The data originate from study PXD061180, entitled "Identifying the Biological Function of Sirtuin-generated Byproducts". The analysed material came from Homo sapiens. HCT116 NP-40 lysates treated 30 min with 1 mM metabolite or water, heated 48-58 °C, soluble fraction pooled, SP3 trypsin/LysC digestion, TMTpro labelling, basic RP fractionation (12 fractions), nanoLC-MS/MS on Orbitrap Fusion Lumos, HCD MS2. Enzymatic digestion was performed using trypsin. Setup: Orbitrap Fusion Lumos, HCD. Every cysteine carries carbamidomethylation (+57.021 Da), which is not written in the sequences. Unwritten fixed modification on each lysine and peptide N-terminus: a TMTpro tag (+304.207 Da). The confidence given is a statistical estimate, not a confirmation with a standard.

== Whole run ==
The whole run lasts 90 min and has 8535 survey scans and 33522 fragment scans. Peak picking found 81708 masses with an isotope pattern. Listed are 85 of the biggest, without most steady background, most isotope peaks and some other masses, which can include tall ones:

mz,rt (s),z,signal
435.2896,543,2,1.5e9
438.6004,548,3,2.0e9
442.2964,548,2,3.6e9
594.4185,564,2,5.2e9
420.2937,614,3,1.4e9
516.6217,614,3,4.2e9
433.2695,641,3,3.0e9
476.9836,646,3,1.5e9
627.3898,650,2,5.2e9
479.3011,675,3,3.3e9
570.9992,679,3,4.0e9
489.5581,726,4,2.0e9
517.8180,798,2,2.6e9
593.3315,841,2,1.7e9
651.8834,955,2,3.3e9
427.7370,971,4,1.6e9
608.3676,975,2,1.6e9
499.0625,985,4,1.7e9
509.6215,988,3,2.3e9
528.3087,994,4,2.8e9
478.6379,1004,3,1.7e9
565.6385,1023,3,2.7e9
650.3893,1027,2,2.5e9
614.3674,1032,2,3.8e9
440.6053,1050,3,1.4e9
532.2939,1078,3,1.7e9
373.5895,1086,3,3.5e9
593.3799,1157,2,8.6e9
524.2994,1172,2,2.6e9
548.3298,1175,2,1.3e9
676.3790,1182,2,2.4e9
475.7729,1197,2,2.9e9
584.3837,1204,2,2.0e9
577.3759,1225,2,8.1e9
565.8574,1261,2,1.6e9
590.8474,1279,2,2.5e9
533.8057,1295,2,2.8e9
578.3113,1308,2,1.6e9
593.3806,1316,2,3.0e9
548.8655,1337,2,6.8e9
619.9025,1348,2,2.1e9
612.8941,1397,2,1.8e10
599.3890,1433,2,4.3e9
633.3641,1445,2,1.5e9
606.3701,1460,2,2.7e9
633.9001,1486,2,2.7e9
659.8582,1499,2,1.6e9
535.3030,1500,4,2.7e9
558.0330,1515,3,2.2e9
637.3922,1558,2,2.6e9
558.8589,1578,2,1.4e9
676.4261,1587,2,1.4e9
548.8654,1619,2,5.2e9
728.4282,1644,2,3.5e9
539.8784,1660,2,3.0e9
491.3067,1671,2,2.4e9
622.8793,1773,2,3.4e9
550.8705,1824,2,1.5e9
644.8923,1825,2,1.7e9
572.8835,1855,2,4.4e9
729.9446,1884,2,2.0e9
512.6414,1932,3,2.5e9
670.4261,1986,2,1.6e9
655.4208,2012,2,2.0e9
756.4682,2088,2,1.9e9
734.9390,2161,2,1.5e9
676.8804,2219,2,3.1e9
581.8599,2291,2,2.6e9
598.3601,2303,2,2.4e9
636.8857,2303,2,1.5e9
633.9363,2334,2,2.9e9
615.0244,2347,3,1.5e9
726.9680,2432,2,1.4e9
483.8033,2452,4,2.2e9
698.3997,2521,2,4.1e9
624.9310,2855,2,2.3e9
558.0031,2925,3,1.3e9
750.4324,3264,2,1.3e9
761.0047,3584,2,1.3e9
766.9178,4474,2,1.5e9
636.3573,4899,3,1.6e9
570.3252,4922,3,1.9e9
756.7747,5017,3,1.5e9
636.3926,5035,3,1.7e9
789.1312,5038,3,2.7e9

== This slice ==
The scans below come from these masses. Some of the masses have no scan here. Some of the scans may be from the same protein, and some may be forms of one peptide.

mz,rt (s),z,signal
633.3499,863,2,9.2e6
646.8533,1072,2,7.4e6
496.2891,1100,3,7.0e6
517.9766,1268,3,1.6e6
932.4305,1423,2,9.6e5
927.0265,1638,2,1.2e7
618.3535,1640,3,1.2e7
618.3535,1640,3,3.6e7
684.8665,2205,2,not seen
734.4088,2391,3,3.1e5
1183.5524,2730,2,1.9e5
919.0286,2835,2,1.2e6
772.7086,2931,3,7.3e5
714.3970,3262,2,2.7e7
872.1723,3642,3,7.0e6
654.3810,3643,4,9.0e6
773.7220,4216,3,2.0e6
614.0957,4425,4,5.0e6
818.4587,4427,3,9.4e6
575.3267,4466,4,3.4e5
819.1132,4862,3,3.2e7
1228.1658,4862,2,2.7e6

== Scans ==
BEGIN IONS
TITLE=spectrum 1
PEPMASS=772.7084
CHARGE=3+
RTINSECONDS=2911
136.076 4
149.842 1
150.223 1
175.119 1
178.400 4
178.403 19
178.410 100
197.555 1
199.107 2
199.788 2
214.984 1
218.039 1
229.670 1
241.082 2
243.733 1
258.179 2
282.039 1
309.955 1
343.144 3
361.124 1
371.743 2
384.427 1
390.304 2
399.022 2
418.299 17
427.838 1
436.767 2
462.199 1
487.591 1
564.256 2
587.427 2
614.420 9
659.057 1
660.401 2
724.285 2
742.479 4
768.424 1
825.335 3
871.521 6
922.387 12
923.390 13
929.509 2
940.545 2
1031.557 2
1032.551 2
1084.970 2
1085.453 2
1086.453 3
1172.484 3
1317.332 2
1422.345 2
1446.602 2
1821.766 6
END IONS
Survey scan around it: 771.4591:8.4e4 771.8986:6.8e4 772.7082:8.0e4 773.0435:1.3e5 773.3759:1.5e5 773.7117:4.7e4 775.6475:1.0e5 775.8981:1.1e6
Marked peaks:
y1	175.12
y4	564.26
y5	724.29
y6	825.34
y7	922.39
y8	1085.45
y9	1172.48
b1	418.30
b3	614.42
b4	742.48
b5	871.52
b6	1031.56
a1	390.30
imm(Y)	136.08
y7 13C	923.39
Proposed sequence: LPVQECLSYPTCTQCR (0.99)
From: Plexin-B2 (PLXNB2, O15031)

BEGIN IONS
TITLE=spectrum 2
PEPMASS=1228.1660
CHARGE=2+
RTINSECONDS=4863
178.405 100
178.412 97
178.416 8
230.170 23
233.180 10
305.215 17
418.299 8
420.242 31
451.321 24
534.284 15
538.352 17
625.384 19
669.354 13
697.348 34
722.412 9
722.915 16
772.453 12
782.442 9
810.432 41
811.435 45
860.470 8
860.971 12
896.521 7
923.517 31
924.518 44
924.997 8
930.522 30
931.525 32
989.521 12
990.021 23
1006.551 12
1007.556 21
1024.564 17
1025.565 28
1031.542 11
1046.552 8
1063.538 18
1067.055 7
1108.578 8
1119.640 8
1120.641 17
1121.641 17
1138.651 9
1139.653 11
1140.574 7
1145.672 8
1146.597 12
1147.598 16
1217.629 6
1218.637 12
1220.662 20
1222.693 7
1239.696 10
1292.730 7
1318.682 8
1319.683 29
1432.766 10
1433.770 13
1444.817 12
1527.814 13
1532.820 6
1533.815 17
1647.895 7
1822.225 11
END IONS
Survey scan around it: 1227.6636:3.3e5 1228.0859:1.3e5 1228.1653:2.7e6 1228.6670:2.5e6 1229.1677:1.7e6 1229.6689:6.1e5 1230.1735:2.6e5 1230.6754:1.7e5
Marked peaks:
y1	451.32
y2	538.35
y3	625.38
y4	772.45
y6	930.52
y8	1146.60
y9	1217.63
y10	1318.68
y12	1532.82
b1	420.24
b2	534.28
b3	697.35
b4	810.43
b5	923.52
b6	1024.56
b6-H2O	1006.55
b7-H2O	1119.64
a3	669.35
a4	782.44
intact tag	305.22
y6 13C	931.53
y8 13C	1147.60
Proposed sequence: DNYLLTITATDGTFSSK (0.99)
From: Protocadherin Fat 1 (FAT1, Q14517)

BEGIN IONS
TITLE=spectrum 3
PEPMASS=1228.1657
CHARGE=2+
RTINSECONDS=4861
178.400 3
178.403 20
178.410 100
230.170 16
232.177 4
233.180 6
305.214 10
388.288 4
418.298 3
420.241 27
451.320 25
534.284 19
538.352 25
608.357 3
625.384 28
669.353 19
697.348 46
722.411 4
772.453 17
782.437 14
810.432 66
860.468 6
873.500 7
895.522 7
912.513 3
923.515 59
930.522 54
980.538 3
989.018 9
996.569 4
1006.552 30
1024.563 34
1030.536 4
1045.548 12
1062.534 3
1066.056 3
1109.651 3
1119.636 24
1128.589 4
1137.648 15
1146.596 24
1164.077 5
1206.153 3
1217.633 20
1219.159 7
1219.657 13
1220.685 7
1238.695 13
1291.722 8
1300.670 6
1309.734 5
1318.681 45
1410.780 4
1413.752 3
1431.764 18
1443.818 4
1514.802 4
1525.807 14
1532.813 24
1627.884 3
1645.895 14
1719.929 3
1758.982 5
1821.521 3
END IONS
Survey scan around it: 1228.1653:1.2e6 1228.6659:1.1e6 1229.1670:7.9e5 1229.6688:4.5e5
The same precursor as scan 2 and at about the same time. The peaks in common include that scan's y2, y3, y4, y6, y8, y9, y10 and y12.
Marked peaks:
y1	451.32
y2	538.35
y3	625.38
y4	772.45
y5	873.50
y6	930.52
y7	1045.55
y8	1146.60
y9	1217.63
y10	1318.68
y11	1431.76
y12	1532.81
y13	1645.90
y14	1758.98
b1	420.24
b2	534.28
b3	697.35
b4	810.43
b5	923.52
b6	1024.56
b7	1137.65
b8	1238.70
b9	1309.73
b10	1410.78
b11	1525.81
y3-NH3	608.36
y6-H2O	912.51
y8-H2O	1128.59
y10-H2O	1300.67
y11-H2O	1413.75
y12-H2O	1514.80
y13-H2O	1627.88
b6-H2O	1006.55
b7-H2O	1119.64
b8-H2O	1220.69
b9-H2O	1291.72
a3	669.35
a4	782.44
a5	895.52
a6	996.57
a7	1109.65
precursor-H2O^2	1219.16
precursor-NH3^2	1219.66
intact tag	305.21
Proposed sequence: DNYLLTITATDGTFSSK (0.99)
From: Protocadherin Fat 1 (FAT1, Q14517)

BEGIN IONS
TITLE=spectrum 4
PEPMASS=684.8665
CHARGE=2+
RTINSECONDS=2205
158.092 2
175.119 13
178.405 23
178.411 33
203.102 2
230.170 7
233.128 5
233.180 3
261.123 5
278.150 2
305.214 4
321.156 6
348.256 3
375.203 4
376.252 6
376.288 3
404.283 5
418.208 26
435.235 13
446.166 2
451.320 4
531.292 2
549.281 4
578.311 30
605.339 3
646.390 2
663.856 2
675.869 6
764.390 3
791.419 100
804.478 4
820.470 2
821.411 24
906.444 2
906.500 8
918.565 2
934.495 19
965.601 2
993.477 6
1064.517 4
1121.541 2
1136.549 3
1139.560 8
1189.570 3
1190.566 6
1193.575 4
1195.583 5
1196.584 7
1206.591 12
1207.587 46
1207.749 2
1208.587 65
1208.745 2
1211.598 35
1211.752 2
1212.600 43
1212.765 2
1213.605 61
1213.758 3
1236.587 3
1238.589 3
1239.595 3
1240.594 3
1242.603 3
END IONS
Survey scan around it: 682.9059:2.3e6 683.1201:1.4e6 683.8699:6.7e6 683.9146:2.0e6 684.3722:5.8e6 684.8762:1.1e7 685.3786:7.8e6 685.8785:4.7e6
Marked peaks:
y1	175.12
y3	435.24
y5	605.34
y6	791.42
y7	906.44
y8	993.48
b1	376.25
b3	578.31
b4	764.39
b5	821.41
b6	934.50
y1-NH3	158.09
y2-NH3	321.16
y3-NH3	418.21
y4-NH3	531.29
a1	348.26
a6	906.50
SDWG internal	446.17
intact tag	305.21
Proposed sequence: ASDWGLPYR (0.99)
From: Protocadherin Fat 1 (FAT1, Q14517)

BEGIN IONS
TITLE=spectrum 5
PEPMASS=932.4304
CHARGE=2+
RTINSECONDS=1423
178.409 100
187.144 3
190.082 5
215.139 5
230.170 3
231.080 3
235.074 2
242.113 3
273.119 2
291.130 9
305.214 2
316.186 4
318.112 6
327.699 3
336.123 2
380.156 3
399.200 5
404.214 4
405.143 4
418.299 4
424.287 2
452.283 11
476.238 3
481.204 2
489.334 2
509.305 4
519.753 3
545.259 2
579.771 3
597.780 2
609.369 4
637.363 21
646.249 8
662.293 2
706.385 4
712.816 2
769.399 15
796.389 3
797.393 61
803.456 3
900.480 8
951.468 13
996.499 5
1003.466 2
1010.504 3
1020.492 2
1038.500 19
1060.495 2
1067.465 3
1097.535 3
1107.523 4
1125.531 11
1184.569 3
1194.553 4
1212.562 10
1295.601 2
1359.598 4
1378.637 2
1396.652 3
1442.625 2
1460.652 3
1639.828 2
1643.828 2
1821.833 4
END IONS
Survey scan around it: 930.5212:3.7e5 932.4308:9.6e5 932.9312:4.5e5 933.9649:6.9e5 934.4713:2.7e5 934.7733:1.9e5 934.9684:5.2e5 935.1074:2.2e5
Marked peaks:
y2	190.08
y3	291.13
y4	404.21
y11	1067.47
b1	452.28
b2	509.31
b3	637.36
b4	797.39
b6	951.47
b7	1038.50
b8	1125.53
b9	1212.56
b10	1359.60
b11	1460.65
y3-H2O	273.12
y11-CH4SO	1003.47
b7-H2O	1020.49
b8-H2O	1107.52
b9-H2O	1194.55
b10-CH4SO	1295.60
b11-CH4SO	1396.65
b11-H2O	1442.63
a1	424.29
a3	609.37
a4	769.40
a7	1010.50
a8	1097.54
a9	1184.57
TL-CO internal	187.14
TL internal	215.14
SM(ox) internal	235.07
PGS internal	242.11
TLT internal	316.19
SM(ox)T-H2O internal	318.11
SM(ox)T internal	336.12
intact tag	305.21
Proposed sequence: FGQCPGSSSM(ox)TLTGN (0.99)
From: Protocadherin Fat 1 (FAT1, Q14517)

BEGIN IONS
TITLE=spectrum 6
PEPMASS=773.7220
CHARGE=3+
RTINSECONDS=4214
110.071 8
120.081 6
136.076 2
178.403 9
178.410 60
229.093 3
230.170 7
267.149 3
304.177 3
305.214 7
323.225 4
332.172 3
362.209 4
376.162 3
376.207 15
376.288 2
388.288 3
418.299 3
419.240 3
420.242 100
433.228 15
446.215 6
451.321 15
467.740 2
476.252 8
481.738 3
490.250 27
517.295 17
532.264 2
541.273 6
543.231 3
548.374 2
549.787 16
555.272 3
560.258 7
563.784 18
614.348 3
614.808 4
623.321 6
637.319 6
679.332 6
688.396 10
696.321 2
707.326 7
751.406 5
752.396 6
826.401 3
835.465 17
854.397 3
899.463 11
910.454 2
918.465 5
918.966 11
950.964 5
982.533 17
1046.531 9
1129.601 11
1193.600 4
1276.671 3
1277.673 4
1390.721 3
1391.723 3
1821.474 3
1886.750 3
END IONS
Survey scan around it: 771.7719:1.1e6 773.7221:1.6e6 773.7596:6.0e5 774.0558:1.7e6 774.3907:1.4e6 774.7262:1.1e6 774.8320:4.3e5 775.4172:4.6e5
Marked peaks:
y1	451.32
y4	752.40
y5	899.46
y6	1046.53
y7	1193.60
b1	420.24
b2	517.30
b3	614.35
b4	751.41
b4^2	376.21
b5^2	433.23
b6^2	490.25
b7^2	563.78
b8^2	637.32
y4-CH4SO	688.40
y5-CH4SO	835.47
y6-CH4SO	982.53
y7-CH4SO	1129.60
y8-CH4SO	1276.67
y9-CH4SO	1390.72
b6-NH3^2	481.74
b7-NH3^2	555.27
NN internal	229.09
PPH internal	332.17
NNF internal	376.16
PPHN internal	446.22
PPHNN internal	560.26
PPHNNF internal	707.33
imm(H)	110.07
imm(F)	120.08
intact tag	305.21
y8-CH4SO 13C	1277.67
y9-CH4SO 13C	1391.72
Proposed sequence: DPPHNNFFFFD(-h2o)GM(ox)K (0.90)
From: SUMO-activating enzyme subunit 1 (SAE1, Q9UBE0)

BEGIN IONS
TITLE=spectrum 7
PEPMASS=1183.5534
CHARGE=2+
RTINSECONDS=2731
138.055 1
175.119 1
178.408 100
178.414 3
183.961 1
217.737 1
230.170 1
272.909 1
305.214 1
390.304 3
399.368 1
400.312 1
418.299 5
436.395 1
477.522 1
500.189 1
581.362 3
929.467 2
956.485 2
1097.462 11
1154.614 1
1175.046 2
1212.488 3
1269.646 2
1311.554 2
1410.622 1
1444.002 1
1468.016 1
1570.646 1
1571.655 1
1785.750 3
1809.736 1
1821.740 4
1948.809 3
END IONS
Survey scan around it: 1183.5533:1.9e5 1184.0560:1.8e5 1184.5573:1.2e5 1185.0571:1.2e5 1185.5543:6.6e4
Marked peaks:
y1	175.12
y9	1097.46
y10	1212.49
y11	1311.55
y12	1410.62
y13	1570.65
y16	1785.75
y17	1948.81
b1	418.30
b2	581.36
b6	956.49
b8	1154.61
b9	1269.65
a1	390.30
precursor-NH3^2	1175.05
intact tag	305.21
y13 13C	1571.66
Proposed sequence: LYGGTCVVDNGGFVCQCR (0.90)
From: Protocadherin Fat 1 (FAT1, Q14517)

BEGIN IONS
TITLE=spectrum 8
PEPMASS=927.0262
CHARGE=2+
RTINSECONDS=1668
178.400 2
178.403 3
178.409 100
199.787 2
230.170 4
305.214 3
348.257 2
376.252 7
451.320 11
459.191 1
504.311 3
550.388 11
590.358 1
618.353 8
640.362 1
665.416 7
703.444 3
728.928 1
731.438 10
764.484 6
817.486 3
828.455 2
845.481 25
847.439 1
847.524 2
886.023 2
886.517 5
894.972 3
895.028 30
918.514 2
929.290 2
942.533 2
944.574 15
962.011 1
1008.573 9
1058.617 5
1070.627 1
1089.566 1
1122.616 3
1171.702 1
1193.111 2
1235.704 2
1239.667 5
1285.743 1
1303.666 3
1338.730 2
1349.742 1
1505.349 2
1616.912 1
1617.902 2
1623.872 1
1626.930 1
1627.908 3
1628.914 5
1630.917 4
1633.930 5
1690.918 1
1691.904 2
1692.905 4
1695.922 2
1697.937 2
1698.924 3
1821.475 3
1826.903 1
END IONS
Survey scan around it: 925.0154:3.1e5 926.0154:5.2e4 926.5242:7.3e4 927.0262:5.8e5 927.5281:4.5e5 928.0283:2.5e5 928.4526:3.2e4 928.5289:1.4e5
Marked peaks:
y1	451.32
y2	550.39
y3	665.42
y4	764.48
y6	1008.57
y7	1122.62
y8	1235.70
y9	1349.74
b1	376.25
b2	504.31
b3	618.35
b4	731.44
b5	845.48
b6	942.53
b7	1089.57
b9	1303.67
y5-CH4SO	847.52
y6-CH4SO	944.57
y7-CH4SO	1058.62
y8-CH4SO	1171.70
y9-CH4SO	1285.74
b5-NH3	828.46
b9-CH4SO	1239.67
b10-CH4SO	1338.73
a1	348.26
a3	590.36
a4	703.44
a5	817.49
precursor-CH4SO^2	895.03
precursor-NH3^2	918.51
PM(ox)VD internal	459.19
intact tag	305.21
Proposed sequence: AQNLNPM(ox)VDVK (0.99)
From: SUMO-activating enzyme subunit 1 (SAE1, Q9UBE0)

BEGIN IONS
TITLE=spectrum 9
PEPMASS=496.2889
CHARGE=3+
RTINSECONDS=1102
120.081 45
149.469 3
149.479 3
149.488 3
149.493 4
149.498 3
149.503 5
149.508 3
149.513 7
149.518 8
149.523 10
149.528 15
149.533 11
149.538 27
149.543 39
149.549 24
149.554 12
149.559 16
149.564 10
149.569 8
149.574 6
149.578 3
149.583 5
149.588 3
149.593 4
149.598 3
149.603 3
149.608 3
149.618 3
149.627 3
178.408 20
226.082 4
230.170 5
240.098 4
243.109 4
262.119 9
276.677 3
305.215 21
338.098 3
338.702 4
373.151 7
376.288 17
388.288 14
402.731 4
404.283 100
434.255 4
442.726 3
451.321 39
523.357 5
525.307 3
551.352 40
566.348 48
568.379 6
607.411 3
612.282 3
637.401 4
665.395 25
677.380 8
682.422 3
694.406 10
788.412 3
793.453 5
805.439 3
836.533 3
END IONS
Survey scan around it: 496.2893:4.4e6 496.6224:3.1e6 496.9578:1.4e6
Marked peaks:
y1	451.32
y2	566.35
y3	694.41
b1	404.28
b2	551.35
b3	665.40
b4	793.45
y3-NH3	677.38
y3-H2O^2	338.70
y4-NH3	805.44
y4-H2O^2	402.73
a1	376.29
a2	523.36
a3	637.40
NQ internal	243.11
FN internal	262.12
imm(F)	120.08
intact tag	305.22
Proposed sequence: VFNQQDK (0.99)
From: Plexin-B2 (PLXNB2, O15031)

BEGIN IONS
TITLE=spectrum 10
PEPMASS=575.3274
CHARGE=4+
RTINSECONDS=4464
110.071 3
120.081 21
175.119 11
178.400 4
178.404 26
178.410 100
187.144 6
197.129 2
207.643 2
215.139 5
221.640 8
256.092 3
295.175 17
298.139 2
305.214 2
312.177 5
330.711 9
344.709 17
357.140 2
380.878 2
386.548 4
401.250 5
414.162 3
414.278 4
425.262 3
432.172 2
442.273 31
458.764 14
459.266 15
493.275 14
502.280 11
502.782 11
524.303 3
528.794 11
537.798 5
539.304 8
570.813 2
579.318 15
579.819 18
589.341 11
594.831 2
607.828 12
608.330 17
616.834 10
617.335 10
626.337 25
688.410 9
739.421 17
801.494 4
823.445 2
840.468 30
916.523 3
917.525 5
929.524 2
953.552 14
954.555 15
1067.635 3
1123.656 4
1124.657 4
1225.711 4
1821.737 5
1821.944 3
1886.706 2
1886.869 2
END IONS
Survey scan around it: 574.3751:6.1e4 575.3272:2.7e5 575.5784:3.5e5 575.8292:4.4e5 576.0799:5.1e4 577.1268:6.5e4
Marked peaks:
y1	175.12
y2	312.18
y3	425.26
y4	539.30
y5	626.34
y6	739.42
y7	840.47
y8	953.55
y10	1123.66
b1	442.27
b1^2	221.64
b2	589.34
b2^2	295.18
b3	688.41
b3^2	344.71
b4	801.49
b4^2	401.25
b5	916.52
b5^2	458.76
b6^2	502.28
b7^2	537.80
b9^2	616.83
y5-H2O	608.33
y7-NH3	823.45
b6-H2O^2	493.28
b7-H2O^2	528.79
b8-H2O^2	579.32
b9-H2O^2	607.83
a1	414.28
IT-CO internal	187.14
IT-H2O internal	197.13
IT internal	215.14
imm(H)	110.07
imm(F)	120.08
intact tag	305.21
b5^2 13C	459.27
b6^2 13C	502.78
b8-H2O^2 13C	579.82
b9^2 13C	617.34
y8 13C	954.56
y10 13C	1124.66
Proposed sequence: HFVIDSATGIITLSNLHR (0.99)
From: Protocadherin Fat 1 (FAT1, Q14517)

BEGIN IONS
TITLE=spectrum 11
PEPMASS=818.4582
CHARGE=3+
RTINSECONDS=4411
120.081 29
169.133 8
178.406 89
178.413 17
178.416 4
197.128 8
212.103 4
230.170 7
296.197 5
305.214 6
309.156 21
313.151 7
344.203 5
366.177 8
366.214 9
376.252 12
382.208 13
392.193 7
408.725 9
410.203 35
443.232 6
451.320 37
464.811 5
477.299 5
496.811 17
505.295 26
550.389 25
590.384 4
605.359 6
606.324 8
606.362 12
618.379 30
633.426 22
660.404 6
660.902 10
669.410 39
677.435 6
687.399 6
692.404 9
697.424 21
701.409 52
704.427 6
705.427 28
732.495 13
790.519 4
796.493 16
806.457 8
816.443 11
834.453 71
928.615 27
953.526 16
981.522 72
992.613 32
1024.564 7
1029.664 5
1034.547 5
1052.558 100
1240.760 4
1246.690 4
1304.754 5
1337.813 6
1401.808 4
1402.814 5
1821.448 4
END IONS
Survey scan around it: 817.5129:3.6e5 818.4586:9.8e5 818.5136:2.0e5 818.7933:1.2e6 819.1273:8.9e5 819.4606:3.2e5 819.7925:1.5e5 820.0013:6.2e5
Marked peaks:
y1	451.32
y2	550.39
y3	697.42
y4	796.49
y6	992.61
y6^2	496.81
y9	1304.75
y10	1401.81
y10^2	701.41
b1	376.25
b2	505.30
b3	618.38
b5	834.45
b6	981.52
b7	1052.56
y3-CH4SO	633.43
y4-CH4SO	732.50
y6-CH4SO	928.62
y6-CH4SO^2	464.81
y7-CH4SO	1029.66
y9-CH4SO	1240.76
y10-CH4SO	1337.81
y10-CH4SO^2	669.41
y10-H2O^2	692.40
b4-H2O	687.40
b5-H2O	816.44
b7-H2O	1034.55
a2	477.30
a3	590.38
a5	806.46
a6	953.53
a7	1024.56
PV-CO internal	169.13
PV internal	197.13
PN internal	212.10
PVV internal	296.20
PPN internal	309.16
PNT internal	313.15
PPNT internal	410.20
PVVM(ox) internal	443.23
PPNTPV internal	606.32
imm(F)	120.08
intact tag	305.21
y10 13C	1402.81
Proposed sequence: AEISEFAPPNTPVVM(ox)VK (0.99)
From: Protocadherin Fat 1 (FAT1, Q14517)

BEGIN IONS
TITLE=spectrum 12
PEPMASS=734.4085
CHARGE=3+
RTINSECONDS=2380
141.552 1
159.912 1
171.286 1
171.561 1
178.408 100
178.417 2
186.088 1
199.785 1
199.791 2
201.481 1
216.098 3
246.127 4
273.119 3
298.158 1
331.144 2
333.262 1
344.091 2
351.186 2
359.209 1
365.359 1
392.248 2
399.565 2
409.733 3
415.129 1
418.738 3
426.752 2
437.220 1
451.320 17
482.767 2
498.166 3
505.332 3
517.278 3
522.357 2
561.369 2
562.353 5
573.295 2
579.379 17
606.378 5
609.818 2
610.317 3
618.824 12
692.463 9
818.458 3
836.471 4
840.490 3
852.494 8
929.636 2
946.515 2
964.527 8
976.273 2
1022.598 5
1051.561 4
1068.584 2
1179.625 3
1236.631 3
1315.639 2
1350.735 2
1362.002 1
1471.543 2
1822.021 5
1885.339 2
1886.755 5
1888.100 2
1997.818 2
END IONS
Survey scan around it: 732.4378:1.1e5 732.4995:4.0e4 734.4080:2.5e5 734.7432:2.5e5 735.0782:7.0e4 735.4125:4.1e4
Marked peaks:
y1	451.32
y2	579.38
y3	692.46
y4	852.49
y4^2	426.75
y6	1022.60
b1	392.25
b2	505.33
b3	606.38
b5	836.47
b6	964.53
b7	1051.56
b8	1179.63
b9	1236.63
y2-H2O	561.37
y2-NH3	562.35
b5-H2O	818.46
b6-H2O	946.52
SQG internal	273.12
GLC internal	331.14
Proposed sequence: SLTETQSQGLCLQK (0.99)
From: TP53-binding protein 1 (TP53BP1, Q12888)

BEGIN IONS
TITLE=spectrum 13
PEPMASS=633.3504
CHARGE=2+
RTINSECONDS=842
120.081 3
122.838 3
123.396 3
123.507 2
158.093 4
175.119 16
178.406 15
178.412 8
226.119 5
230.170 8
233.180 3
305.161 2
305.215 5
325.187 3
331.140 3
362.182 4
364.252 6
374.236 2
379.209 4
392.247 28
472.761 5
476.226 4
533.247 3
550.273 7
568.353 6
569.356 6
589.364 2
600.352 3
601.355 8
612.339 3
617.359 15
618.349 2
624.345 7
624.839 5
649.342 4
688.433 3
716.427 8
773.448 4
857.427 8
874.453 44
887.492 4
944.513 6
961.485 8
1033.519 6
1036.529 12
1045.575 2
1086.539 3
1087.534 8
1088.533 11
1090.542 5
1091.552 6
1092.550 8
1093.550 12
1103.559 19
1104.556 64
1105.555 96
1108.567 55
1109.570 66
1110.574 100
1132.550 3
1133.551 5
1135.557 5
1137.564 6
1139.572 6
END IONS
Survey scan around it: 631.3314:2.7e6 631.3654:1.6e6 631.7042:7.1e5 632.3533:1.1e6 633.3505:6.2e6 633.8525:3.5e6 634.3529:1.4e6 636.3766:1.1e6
Marked peaks:
y1	175.12
y3	379.21
y5	550.27
y6	649.34
y8	874.45
b1	392.25
b3	617.36
b4	716.43
b5	773.45
b6	887.49
b7	944.51
y1-NH3	158.09
y2-NH3	305.16
y3-NH3	362.18
y4-NH3	476.23
y5-NH3	533.25
y8-NH3	857.43
a1	364.25
a3	589.36
a4	688.43
precursor-H2O^2	624.35
precursor-NH3^2	624.84
PQV internal	325.19
imm(F)	120.08
intact tag	305.22
Proposed sequence: SPQVGNGFR (0.99)
From: Protocadherin Fat 1 (FAT1, Q14517)

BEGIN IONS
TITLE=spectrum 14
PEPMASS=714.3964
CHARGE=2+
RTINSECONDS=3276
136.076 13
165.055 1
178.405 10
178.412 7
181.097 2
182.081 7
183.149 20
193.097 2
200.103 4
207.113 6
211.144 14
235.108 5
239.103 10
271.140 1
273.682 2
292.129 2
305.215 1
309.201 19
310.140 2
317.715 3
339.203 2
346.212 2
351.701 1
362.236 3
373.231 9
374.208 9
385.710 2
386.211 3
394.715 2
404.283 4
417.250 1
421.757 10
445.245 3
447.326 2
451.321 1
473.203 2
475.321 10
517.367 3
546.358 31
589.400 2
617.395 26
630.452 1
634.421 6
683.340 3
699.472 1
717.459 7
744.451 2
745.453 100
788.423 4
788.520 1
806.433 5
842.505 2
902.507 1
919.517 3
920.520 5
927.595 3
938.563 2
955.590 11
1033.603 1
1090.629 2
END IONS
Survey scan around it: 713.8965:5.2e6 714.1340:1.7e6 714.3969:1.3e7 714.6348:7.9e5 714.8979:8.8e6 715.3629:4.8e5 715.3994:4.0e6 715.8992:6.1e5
Marked peaks:
y1	182.08
y2	239.10
y3	310.14
y4	473.20
y6	683.34
b1	362.24
b2	475.32
b3	546.36
b4	617.40
b5	745.45
b6	842.51
b7	955.59
y3-H2O	292.13
b7-NH3	938.56
a2	447.33
a4	589.40
a5	717.46
a7	927.60
PL-CO internal	183.15
AQ internal	200.10
YA-CO internal	207.11
PL internal	211.14
YA internal	235.11
AAQ internal	271.14
QPL internal	339.20
PLY internal	374.21
PLYA internal	445.25
imm(Y)	136.08
intact tag	305.22
Proposed sequence: GIAAQPLYAGY (0.99)
From: Beta-hexosaminidase subunit beta (HEXB, P07686)

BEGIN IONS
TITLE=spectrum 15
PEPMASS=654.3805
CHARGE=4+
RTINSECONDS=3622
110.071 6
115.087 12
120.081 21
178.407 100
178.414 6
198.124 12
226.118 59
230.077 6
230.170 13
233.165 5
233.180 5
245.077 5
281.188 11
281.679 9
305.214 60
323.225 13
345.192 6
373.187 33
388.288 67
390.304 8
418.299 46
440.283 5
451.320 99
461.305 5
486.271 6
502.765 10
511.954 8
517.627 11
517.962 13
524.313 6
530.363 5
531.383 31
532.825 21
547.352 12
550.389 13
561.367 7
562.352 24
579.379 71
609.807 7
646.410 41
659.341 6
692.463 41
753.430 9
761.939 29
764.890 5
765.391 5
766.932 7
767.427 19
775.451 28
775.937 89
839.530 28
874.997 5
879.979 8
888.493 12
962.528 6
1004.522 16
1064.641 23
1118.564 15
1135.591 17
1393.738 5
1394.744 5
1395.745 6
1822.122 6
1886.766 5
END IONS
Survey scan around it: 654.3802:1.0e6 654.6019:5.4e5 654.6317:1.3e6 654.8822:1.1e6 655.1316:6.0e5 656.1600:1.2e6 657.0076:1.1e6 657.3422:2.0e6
Marked peaks:
y1	451.32
y2	579.38
y3	692.46
y4	839.53
y6	1064.64
y6^2	532.83
b1	418.30
b2	531.38
b3	646.41
b4	775.45
b6	1004.52
b7	1118.56
b8^2	775.94
b10^2	888.49
y2-H2O	561.37
y2-NH3	562.35
y2-NH3^2	281.68
y6-NH3^2	524.31
b8-H2O^2	766.93
b8-NH3^2	767.43
b10-NH3^2	879.98
a1	390.30
PQ-CO internal	198.12
PQ internal	226.12
ND internal	230.08
DE internal	245.08
PQF internal	373.19
PQFL internal	486.27
KP internal	530.36
NK internal	547.35
imm(F)	120.08
intact tag	305.21
Proposed sequence: ILDENDNKPQFLQK (0.99)
From: Protocadherin Fat 1 (FAT1, Q14517)

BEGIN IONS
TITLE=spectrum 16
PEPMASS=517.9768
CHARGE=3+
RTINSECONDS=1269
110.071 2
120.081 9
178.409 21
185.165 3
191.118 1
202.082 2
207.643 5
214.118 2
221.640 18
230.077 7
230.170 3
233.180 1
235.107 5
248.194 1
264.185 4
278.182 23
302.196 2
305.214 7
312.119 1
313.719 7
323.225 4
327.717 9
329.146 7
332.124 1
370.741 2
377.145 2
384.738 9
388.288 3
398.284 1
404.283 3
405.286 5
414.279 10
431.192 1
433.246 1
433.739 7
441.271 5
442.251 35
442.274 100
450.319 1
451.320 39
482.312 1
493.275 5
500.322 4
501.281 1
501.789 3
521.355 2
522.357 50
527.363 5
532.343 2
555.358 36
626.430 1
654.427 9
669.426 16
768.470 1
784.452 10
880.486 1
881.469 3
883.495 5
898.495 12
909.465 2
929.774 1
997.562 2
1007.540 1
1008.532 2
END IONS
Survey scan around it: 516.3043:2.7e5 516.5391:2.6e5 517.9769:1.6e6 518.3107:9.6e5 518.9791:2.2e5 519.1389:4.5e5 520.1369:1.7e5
Marked peaks:
y1	451.32
y2	522.36
y3	669.43
y4	784.45
y5	898.50
y6	997.56
b1	442.27
b1^2	221.64
b2	555.36
b2^2	278.18
b3	654.43
b3^2	327.72
b4	768.47
b4^2	384.74
b5	883.50
b5^2	442.25
y5-H2O	880.49
y5-NH3	881.47
b5-H2O^2	433.25
b5-NH3^2	433.74
a1	414.28
a2	527.36
a3	626.43
ND-CO internal	202.08
VN internal	214.12
ND internal	230.08
VND internal	329.15
NDF internal	377.15
imm(H)	110.07
imm(F)	120.08
intact tag	305.21
Proposed sequence: HIVNDFAK (0.99)
From: Protocadherin Fat 1 (FAT1, Q14517)

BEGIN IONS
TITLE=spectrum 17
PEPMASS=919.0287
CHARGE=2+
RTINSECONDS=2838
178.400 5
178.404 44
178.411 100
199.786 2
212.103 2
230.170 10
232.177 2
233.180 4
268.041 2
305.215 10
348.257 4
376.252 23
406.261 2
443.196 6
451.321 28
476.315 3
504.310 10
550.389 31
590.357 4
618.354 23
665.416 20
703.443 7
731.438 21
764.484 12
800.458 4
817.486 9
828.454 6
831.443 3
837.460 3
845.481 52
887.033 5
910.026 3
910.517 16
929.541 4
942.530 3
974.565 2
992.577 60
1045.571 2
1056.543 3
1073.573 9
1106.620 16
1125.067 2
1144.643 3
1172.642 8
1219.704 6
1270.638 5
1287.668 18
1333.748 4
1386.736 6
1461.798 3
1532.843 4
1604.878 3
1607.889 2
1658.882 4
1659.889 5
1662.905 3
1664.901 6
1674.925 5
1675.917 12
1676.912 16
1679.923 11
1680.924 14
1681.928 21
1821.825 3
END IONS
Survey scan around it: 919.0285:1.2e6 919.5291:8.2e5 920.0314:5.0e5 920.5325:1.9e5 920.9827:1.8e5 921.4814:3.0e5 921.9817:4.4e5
Compared with scan 8, this peptide measures about 16.00 Da lighter. Recurring here: that scan's b3, b4, b5, b6, y1, y2, y3 and y4. Shifted by that mass: scan 8's b7 to 1073.57, b9 to 1287.67, y6 to 992.58, y7 to 1106.62, y8 to 1219.70.
Marked peaks:
y1	451.32
y2	550.39
y3	665.42
y4	764.48
y6	992.58
y7	1106.62
y8	1219.70
y9	1333.75
y10	1461.80
b1	376.25
b2	504.31
b3	618.35
b4	731.44
b5	845.48
b6	942.53
b7	1073.57
b8	1172.64
b9	1287.67
b10	1386.74
y6-H2O	974.57
b5-NH3	828.45
b7-NH3	1056.54
b9-NH3	1270.64
a1	348.26
a2	476.32
a3	590.36
a4	703.44
a5	817.49
a7	1045.57
a8	1144.64
precursor-H2O^2	910.03
precursor-NH3^2	910.52
NP internal	212.10
PMVD internal	443.20
intact tag	305.22
Proposed sequence: AQNLNPMVDVK (0.99)
From: SUMO-activating enzyme subunit 1 (SAE1, Q9UBE0)

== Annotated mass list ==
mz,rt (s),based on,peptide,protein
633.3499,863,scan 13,SPQVGNGFR,FAT1
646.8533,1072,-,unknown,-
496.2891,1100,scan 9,VFNQQDK,PLXNB2
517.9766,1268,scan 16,HIVNDFAK,FAT1
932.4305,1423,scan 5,FGQCPGSSSM(ox)TLTGN,FAT1
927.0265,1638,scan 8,AQNLNPM(ox)VDVK,SAE1
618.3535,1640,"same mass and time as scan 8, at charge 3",AQNLNPM(ox)VDVK,SAE1
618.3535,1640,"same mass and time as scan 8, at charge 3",AQNLNPM(ox)VDVK,SAE1
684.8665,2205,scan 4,ASDWGLPYR,FAT1
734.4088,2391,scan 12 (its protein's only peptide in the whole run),SLTETQSQGLCLQK,TP53BP1 (rests on one peptide)
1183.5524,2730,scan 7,LYGGTCVVDNGGFVCQCR,FAT1
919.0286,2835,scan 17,AQNLNPMVDVK,SAE1
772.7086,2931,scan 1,LPVQECLSYPTCTQCR,PLXNB2
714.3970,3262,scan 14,GIAAQPLYAGY,HEXB
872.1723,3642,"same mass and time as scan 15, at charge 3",ILDENDNKPQFLQK,FAT1
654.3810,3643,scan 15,ILDENDNKPQFLQK,FAT1
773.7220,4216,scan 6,DPPHNNFFFFD(-h2o)GM(ox)K,SAE1
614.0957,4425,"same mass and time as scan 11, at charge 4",AEISEFAPPNTPVVM(ox)VK,FAT1
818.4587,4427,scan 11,AEISEFAPPNTPVVM(ox)VK,FAT1
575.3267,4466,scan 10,HFVIDSATGIITLSNLHR,FAT1
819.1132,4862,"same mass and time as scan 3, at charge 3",DNYLLTITATDGTFSSK,FAT1
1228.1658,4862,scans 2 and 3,DNYLLTITATDGTFSSK,FAT1

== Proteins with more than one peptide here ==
- Scans 1 and 9: 2 peptides of Plexin-B2 (PLXNB2, O15031). These scans cover residues 231-237 and 464-479 of its 1838 residues.
- Scans 2, 3, 4, 5, 7, 10, 11, 13, 15 and 16: 9 peptides of Protocadherin Fat 1 (FAT1, Q14517). These scans cover residues 374-390, 540-548, 1235-1248, 2437-2454, 2530-2537, 2990-3006, 3823-3837, 3966-3974 and 4062-4079 of its 4588 residues.
- Scans 6, 8 and 17: 2 peptides of SUMO-activating enzyme subunit 1 (SAE1, Q9UBE0). These scans cover residues 99-109 and 322-335 of its 346 residues.